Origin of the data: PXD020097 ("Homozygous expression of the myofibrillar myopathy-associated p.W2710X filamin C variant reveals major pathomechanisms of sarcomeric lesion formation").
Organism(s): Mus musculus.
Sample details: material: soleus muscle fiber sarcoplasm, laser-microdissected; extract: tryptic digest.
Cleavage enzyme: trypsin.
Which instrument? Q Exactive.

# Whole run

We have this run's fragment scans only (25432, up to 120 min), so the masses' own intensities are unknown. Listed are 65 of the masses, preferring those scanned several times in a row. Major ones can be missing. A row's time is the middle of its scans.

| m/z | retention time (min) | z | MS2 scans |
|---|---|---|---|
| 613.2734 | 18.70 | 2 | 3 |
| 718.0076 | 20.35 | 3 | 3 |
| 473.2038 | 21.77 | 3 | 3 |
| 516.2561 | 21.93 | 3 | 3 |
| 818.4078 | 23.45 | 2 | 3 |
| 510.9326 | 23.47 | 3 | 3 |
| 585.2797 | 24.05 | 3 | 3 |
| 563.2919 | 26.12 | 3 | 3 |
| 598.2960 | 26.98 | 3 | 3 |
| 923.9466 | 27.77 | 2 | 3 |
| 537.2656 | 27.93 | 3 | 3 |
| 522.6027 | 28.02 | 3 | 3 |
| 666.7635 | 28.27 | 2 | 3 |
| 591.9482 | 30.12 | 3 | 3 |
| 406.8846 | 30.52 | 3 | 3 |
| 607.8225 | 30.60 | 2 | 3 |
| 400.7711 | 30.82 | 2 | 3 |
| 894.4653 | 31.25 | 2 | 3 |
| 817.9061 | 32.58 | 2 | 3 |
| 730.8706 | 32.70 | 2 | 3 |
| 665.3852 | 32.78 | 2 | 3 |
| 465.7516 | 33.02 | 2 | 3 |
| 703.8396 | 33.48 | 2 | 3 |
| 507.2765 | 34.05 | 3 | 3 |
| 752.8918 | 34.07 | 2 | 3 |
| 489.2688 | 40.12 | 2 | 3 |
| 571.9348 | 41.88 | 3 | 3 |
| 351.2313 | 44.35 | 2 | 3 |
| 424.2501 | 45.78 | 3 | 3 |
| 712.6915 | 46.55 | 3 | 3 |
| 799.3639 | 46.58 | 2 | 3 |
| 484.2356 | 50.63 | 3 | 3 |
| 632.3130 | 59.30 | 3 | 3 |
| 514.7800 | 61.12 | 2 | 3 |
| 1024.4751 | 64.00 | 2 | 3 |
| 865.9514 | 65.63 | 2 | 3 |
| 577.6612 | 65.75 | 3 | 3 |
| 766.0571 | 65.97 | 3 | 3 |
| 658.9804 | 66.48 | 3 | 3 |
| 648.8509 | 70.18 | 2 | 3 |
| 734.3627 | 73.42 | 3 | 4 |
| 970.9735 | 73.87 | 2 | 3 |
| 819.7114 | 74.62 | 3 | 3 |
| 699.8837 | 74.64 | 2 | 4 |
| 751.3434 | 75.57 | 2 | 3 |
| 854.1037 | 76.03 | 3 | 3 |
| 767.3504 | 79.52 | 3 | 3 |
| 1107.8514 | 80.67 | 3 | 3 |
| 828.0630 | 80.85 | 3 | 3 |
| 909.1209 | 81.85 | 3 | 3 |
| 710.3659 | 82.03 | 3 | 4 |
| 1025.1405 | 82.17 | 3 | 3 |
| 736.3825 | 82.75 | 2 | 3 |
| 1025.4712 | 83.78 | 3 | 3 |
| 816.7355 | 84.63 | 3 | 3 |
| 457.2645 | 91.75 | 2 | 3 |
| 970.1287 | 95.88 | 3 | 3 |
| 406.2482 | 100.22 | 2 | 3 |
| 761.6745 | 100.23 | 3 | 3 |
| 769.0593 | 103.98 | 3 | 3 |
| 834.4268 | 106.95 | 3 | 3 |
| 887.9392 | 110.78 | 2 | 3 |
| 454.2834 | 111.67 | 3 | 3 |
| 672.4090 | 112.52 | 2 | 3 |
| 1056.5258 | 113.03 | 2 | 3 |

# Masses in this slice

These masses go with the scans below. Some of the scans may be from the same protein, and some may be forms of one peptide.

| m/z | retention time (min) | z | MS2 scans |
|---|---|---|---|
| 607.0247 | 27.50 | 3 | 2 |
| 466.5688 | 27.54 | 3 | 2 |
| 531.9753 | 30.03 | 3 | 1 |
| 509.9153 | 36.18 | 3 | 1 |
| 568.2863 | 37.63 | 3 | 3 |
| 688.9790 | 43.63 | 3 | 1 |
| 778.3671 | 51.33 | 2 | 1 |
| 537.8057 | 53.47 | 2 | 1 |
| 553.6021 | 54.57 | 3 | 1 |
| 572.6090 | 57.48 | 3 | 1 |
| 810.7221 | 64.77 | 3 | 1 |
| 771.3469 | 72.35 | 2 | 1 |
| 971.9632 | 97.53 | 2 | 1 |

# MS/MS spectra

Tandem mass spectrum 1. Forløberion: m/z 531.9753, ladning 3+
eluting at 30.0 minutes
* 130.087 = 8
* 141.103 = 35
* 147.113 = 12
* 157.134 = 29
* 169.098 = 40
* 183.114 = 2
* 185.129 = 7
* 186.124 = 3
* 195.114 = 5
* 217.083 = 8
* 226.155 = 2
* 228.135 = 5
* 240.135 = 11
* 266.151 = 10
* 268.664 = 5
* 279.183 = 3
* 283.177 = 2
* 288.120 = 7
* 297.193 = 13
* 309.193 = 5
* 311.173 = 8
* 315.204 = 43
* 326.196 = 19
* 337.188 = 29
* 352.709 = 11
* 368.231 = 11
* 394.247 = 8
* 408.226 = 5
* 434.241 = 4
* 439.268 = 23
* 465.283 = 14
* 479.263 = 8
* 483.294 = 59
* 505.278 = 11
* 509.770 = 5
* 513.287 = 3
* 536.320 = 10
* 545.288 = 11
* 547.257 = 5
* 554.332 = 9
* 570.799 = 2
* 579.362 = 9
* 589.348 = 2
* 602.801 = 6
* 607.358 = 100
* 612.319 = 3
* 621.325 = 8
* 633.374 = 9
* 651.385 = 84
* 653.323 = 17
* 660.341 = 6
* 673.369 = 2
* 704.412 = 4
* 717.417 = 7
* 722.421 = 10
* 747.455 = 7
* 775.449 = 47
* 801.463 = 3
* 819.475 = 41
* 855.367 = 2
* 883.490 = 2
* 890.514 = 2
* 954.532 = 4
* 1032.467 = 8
Explained peaks: 147.113 -> y1, 315.204 -> y3, 483.294 -> y5, 554.332 -> y6, 651.385 -> y7, 326.196 -> y7 2+, 722.421 -> y8, 819.475 -> y9, 890.514 -> y10, 226.155 -> b2, 297.193 -> b3, 368.231 -> b4, 439.268 -> b5, 536.320 -> b6, 268.664 -> b6 2+, 607.358 -> b7, 704.412 -> b8, 352.709 -> b8 2+, 775.449 -> b9, 130.087 -> y1-NH3, 279.183 -> b3-H2O, 589.348 -> b7-H2O, 579.362 -> a7, 747.455 -> a9, 141.103 -> int. PA-CO, 169.098 -> int. PA, 240.135 -> int. PAA, 266.151 -> int. PAP, 311.173 -> int. PAAA, 337.188 -> int. APAP, 408.226 -> int. PAAAP, 434.241 -> int. PAPAP, 479.263 -> int. PAAAPA, 505.278 -> int. PAPAPA
Match: KPAAAPAPAPAPAPAPAK
Match confidence: 99%
Protein: Myosin light chain 1/3, skeletal muscle isoform (Myl1, P05977)

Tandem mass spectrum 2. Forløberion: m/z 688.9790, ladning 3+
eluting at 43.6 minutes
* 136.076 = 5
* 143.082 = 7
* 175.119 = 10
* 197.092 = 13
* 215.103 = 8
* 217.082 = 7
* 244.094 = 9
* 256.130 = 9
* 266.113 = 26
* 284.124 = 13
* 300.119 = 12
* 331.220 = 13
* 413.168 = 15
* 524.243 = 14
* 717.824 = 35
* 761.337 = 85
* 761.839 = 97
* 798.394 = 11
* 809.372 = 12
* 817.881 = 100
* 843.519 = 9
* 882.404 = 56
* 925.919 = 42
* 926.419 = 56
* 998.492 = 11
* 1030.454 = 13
Explained peaks: 175.119 -> y1, 331.220 -> y2, 524.243 -> y8 2+, 717.824 -> y11 2+, 761.337 -> y12 2+, 817.881 -> y13 2+, 882.404 -> y14 2+, 925.919 -> y15 2+, 215.103 -> b2, 1030.454 -> y8-NH3, 809.372 -> y13-NH3 2+, 197.092 -> b2-H2O, 284.124 -> b3-H2O, 413.168 -> b4-H2O, 217.082 -> int. SE, 244.094 -> int. EN, 761.839 -> y12 2+ 13C, 926.419 -> y15 2+ 13C
Match: (+42.01)-ATSELSC(+57.02)QVSEENQERR
Match confidence: 99%
Protein: Telethonin (Tcap, O70548)

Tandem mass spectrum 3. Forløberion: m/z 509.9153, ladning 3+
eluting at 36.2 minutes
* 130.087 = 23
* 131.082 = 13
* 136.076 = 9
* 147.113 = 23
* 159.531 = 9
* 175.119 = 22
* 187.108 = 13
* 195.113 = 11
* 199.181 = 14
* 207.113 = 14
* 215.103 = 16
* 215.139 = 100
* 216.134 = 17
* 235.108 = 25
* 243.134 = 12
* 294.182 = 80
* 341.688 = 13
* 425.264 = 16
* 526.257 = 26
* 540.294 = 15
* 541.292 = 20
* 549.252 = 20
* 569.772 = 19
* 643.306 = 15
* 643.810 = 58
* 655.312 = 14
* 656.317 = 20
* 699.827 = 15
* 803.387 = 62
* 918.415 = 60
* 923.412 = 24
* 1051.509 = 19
Explained peaks: 147.113 -> y1, 294.182 -> y2, 923.412 -> y7, 1051.509 -> y8, 526.257 -> y8 2+, 569.772 -> y9 2+, 643.306 -> y10 2+, 243.134 -> b2, 130.087 -> y1-NH3, 215.139 -> a2, 207.113 -> int. FS-CO, 216.134 -> int. SK, 235.108 -> int. FS
Match: IEFSKEQQEDFK
Match confidence: 99%
Protein: Myosin light chain 1/3, skeletal muscle isoform (Myl1, P05977)

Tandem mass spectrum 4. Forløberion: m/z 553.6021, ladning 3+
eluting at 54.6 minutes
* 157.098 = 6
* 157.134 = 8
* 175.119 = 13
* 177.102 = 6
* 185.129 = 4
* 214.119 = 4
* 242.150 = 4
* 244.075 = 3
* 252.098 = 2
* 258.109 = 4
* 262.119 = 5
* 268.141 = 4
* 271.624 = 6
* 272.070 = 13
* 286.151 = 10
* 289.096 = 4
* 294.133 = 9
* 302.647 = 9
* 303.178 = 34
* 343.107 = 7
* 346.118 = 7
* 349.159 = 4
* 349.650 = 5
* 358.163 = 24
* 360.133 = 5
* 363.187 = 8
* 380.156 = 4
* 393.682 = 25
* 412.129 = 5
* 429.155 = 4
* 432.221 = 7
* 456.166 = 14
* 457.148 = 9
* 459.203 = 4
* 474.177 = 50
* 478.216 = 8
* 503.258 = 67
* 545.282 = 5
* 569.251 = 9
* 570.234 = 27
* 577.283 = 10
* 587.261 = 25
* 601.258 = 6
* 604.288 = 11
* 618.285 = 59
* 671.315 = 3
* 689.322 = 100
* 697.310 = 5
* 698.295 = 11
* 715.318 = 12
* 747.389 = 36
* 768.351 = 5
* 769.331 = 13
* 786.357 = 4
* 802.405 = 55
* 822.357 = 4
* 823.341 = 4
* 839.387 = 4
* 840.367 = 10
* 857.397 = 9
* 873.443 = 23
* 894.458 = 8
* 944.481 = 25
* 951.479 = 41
Explained peaks: 175.119 -> y1, 303.178 -> y2, 432.221 -> y3, 503.258 -> y4, 618.285 -> y5, 689.322 -> y6, 802.405 -> y7, 873.443 -> y8, 944.481 -> y9, 289.096 -> b2, 360.133 -> b3, 474.177 -> b4, 587.261 -> b5, 715.318 -> b6, 786.357 -> b7, 857.397 -> b8, 286.151 -> y2-NH3, 601.258 -> y5-NH3, 671.315 -> y6-H2O, 272.070 -> b2-NH3, 343.107 -> b3-NH3, 456.166 -> b4-H2O, 457.148 -> b4-NH3, 569.251 -> b5-H2O, 570.234 -> b5-NH3, 697.310 -> b6-H2O, 698.295 -> b6-NH3, 768.351 -> b7-H2O, 769.331 -> b7-NH3, 839.387 -> b8-H2O, 840.367 -> b8-NH3, 157.134 -> int. AI-CO, 185.129 -> int. AI, 242.150 -> int. LQ, 258.109 -> int. EQ, 346.118 -> int. C(+57.02)AN, 459.203 -> int. C(+57.02)ANL
Match: QC(+57.02)ANLQAAIADAEQR
Match confidence: 99%
Protein: Keratin, type II cytoskeletal 6A (KRT6A, P02538, Homo sapiens) (or a close relative), a common contaminant
Likely interfering peptide: GVGFGLVDSEK [z=2] - 157.098 -> b2, 214.119 -> b3, 363.187 -> y3, 478.216 -> y4, 577.283 -> y5, 747.389 -> y7, 894.458 -> y8, 951.479 -> y9

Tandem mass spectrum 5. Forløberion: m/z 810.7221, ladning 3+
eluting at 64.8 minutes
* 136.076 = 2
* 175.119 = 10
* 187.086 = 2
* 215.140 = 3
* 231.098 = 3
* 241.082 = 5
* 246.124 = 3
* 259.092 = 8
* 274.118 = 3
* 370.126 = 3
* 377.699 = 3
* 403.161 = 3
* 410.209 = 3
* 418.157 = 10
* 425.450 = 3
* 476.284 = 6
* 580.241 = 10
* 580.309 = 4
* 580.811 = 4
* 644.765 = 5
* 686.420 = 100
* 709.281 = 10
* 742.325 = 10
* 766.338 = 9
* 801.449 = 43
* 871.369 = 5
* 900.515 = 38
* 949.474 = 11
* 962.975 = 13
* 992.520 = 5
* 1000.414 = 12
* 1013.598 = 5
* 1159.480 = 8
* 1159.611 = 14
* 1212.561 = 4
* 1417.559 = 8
Explained peaks: 175.119 -> y1, 476.284 -> y4, 686.420 -> y6, 801.449 -> y7, 900.515 -> y8, 1013.598 -> y9, 418.157 -> b5, 1159.480 -> b11, 580.241 -> b11 2+, 644.765 -> b12 2+, 1417.559 -> b13, 709.281 -> b13 2+, 949.474 -> y16-H2O 2+, 215.140 -> int. LT, 231.098 -> int. EE-CO, 241.082 -> int. EE-H2O, 259.092 -> int. EE, 742.325 -> int. PKEEEE
Match: TGSGDPKEEEEEELVDPLTTVR
Match confidence: 90%
Protein: Cytochrome b-c1 complex subunit 6, mitochondrial (Uqcrh, P99028)

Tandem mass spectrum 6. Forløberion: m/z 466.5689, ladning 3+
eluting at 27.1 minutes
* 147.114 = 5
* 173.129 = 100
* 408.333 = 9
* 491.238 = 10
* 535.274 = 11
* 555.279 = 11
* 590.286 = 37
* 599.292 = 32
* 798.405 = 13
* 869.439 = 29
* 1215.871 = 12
Explained peaks: 147.114 -> y1, 798.405 -> y6, 869.439 -> y7, 599.292 -> y10 2+, 590.286 -> y10-H2O 2+, 173.129 -> a2
Match: SLEAQADK(+57.02)YSTK
Match confidence: 15%
Other possibilities: SLEAQADKYSTK(+57.02) (confidence 10%); SLEAQAD(+57.02)KYSTK (confidence 10%); something unlisted (confidence 65%)
The doubt is over which residue is modified.
Protein: Tropomyosin beta chain (Tpm2, P58774), if the peptide is right

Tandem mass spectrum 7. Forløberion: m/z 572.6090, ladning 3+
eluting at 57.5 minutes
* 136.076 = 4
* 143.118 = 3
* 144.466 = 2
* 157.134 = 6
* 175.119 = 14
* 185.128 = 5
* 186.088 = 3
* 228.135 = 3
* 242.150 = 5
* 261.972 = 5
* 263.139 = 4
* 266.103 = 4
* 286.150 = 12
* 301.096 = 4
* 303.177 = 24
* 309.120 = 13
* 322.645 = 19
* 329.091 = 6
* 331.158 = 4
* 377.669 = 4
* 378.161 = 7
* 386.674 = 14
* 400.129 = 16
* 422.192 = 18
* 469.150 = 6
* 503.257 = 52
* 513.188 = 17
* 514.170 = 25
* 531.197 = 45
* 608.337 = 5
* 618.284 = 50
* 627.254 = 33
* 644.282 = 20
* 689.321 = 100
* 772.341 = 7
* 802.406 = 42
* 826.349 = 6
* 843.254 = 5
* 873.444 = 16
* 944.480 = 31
Relative to scan 4, the neutral mass is about 57.02 Da heavier. The peaks in common include scan 4's y1, y2, y4, y5, y6, y7, y8 and y9. Shifted by that mass: that scan's b4 to 531.197, b5 to 644.282, b6 to 772.341.
Explained peaks: 175.119 -> y1, 303.177 -> y2, 503.257 -> y4, 618.284 -> y5, 689.321 -> y6, 802.406 -> y7, 873.444 -> y8, 944.480 -> y9, 186.088 -> b1, 531.197 -> b4, 644.282 -> b5, 772.341 -> b6, 286.150 -> y2-NH3, 329.091 -> b2-NH3, 400.129 -> b3-NH3, 513.188 -> b4-H2O, 514.170 -> b4-NH3, 627.254 -> b5-NH3, 826.349 -> b7-NH3, 157.134 -> int. AI-CO, 185.128 -> int. AI, 228.135 -> int. NL, 242.150 -> int. LQ
Match: (+57.02)-QC(+57.02)ANLQAAIADAEQR
Match confidence: 50%
Other possibilities: something unlisted (confidence 50%)
Protein: Keratin, type II cytoskeletal 6A (KRT6A, P02538, Homo sapiens) (or a close relative), a common contaminant, if the peptide is right

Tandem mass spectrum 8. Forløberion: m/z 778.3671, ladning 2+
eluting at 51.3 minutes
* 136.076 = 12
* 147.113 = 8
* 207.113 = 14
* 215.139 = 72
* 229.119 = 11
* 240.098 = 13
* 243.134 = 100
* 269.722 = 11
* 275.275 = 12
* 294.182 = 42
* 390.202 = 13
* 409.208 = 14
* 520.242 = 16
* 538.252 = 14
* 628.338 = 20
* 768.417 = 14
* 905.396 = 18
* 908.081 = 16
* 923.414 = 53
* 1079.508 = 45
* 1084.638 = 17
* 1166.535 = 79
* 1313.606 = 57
Against scan 3, the neutral mass is about 28.00 Da heavier. Recurring here: that scan's b2, y1, y2 and y7. Shifted by that mass: scan 3's y8 to 1079.508.
Explained peaks: 147.113 -> y1, 294.182 -> y2, 409.208 -> y3, 538.252 -> y4, 923.414 -> y7, 1079.508 -> y8, 1166.535 -> y9, 1313.606 -> y10, 243.134 -> b2, 390.202 -> b3, 520.242 -> y4-H2O, 905.396 -> y7-H2O, 215.139 -> a2
Match: IEFSK(+27.99)EQQEDFK
Match confidence: 90%
Protein: Myosin light chain 1/3, skeletal muscle isoform (Myl1, P05977)

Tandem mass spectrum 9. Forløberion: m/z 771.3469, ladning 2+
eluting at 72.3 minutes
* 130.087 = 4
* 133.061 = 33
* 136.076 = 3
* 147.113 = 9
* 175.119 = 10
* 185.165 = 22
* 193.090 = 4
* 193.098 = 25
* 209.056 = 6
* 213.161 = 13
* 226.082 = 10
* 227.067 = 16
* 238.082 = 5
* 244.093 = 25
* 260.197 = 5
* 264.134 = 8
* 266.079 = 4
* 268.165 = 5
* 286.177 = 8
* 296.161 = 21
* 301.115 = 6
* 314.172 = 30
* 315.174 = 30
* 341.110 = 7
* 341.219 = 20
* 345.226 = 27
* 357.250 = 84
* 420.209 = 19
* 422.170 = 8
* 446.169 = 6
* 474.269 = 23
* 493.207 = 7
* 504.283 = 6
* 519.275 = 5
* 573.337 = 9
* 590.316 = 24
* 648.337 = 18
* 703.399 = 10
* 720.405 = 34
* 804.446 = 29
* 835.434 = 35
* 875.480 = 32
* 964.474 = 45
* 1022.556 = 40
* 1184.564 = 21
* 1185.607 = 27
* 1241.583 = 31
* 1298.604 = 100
Explained peaks: none made
Match: no reliable match

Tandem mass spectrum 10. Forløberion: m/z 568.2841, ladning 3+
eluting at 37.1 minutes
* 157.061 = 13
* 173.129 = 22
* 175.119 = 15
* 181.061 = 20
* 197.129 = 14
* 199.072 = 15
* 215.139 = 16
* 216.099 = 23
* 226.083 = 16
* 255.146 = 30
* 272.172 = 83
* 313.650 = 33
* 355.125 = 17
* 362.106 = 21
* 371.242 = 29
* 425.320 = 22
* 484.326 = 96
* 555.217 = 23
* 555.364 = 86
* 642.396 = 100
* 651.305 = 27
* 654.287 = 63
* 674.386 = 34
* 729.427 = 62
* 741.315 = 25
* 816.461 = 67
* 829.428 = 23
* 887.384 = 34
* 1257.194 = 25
Explained peaks: 175.119 -> y1, 272.172 -> y2, 371.242 -> y3, 484.326 -> y4, 555.364 -> y5, 642.396 -> y6, 729.427 -> y7, 816.461 -> y8, 887.384 -> b8, 255.146 -> y2-NH3, 555.217 -> b5-H2O, 654.287 -> b6-H2O, 741.315 -> b7-H2O, 197.129 -> int. VP, 216.099 -> int. SQ
Match: EDDRGVSQSSSALVPR
Match confidence: 99%
Protein: Junctophilin-1 (Jph1, Q9ET80)

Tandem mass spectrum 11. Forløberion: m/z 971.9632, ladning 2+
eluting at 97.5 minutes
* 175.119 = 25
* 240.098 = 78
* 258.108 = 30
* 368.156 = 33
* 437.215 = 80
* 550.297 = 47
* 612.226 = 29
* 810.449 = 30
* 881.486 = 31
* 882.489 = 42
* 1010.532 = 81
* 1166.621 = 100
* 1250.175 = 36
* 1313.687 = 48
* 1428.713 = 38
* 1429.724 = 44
Explained peaks: 175.119 -> y1, 437.215 -> y3, 550.297 -> y4, 810.449 -> y6, 881.486 -> y7, 1010.532 -> y8, 1166.621 -> y9, 1313.687 -> y10, 1428.713 -> y11, 258.108 -> b2, 240.098 -> b2-H2O, 368.156 -> b3-H2O, 612.226 -> b5-H2O, 1429.724 -> y11 13C
Match: EQQEDFK(+27.99)EAFLLFDR
Match confidence: 90%
Protein: Myosin light chain 1/3, skeletal muscle isoform (Myl1, P05977)

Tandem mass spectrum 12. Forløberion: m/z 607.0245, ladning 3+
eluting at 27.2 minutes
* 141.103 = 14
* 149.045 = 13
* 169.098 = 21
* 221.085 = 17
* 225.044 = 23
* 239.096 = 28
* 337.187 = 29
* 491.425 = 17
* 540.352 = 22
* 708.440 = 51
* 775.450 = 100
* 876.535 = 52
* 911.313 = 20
Against scan 1, this peptide measures about 225.15 Da heavier. Recurring here: that scan's b9. Moved by the same mass: scan 1's y3 to 540.352 (y5 here), y5 to 708.440 (y7 here), y7 to 876.535 (y9 here).
Explained peaks: 540.352 -> y5, 708.440 -> y7, 876.535 -> y9, 775.450 -> b9, 141.103 -> int. PA-CO, 169.098 -> int. PA, 337.187 -> int. APAP
Match: KPAAAPAPAPAPAPAPAKPK
Match confidence: 60%
Other possibilities: something unlisted (confidence 40%)
Protein: Myosin light chain 1/3, skeletal muscle isoform (Myl1, P05977), if the peptide is right

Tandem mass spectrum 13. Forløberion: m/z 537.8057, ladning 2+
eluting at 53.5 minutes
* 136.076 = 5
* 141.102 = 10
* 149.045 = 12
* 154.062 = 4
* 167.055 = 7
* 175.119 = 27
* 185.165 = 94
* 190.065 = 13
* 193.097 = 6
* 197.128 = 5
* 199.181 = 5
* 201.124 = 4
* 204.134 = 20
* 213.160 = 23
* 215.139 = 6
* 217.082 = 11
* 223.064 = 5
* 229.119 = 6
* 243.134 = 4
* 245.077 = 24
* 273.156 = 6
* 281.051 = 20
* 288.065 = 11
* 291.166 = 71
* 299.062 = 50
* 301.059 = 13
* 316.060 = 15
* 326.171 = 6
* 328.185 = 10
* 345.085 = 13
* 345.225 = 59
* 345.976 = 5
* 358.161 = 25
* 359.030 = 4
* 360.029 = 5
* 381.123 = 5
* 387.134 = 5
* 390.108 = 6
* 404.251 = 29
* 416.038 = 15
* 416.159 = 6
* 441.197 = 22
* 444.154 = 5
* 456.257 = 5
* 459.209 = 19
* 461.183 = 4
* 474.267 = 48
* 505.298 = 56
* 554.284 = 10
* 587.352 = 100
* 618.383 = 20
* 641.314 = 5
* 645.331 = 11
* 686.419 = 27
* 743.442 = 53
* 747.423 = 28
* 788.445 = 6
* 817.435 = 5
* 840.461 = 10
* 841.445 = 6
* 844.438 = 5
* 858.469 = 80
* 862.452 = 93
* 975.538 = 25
Explained peaks: none made
Match: unknown

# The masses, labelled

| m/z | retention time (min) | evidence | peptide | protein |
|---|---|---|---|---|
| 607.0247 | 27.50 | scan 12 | KPAAAPAPAPAPAPAPAKPK (uncertain) | Myl1, if the peptide is right |
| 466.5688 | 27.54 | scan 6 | SLEAQADK(+57.02)YSTK (only a guess) | Tpm2, if the peptide is right |
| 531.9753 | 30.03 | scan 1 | KPAAAPAPAPAPAPAPAK | Myl1 |
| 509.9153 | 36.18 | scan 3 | IEFSKEQQEDFK | Myl1 |
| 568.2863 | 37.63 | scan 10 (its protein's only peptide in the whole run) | EDDRGVSQSSSALVPR | Jph1 (rests on one peptide) |
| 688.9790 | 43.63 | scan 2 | (+42.01)-ATSELSC(+57.02)QVSEENQERR | Tcap |
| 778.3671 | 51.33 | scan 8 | IEFSK(+27.99)EQQEDFK | Myl1 |
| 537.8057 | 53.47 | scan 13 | unlabelled | - |
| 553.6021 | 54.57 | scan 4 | QC(+57.02)ANLQAAIADAEQR | KRT6A of Homo sapiens (or a close relative), a contaminant |
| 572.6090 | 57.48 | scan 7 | (+57.02)-QC(+57.02)ANLQAAIADAEQR (uncertain) | KRT6A of Homo sapiens (or a close relative), a contaminant, if the peptide is right |
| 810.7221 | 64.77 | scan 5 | TGSGDPKEEEEEELVDPLTTVR | Uqcrh |
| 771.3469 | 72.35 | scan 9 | unlabelled | - |
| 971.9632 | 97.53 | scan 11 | EQQEDFK(+27.99)EAFLLFDR | Myl1 |

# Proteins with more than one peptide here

- Scans 1, 3, 8 and 11: 3 peptides of Myosin light chain 1/3, skeletal muscle isoform (Myl1, P05977). These scans cover residues 9-26 and 39-58 of its 188 residues. Scan 12 may belong here too.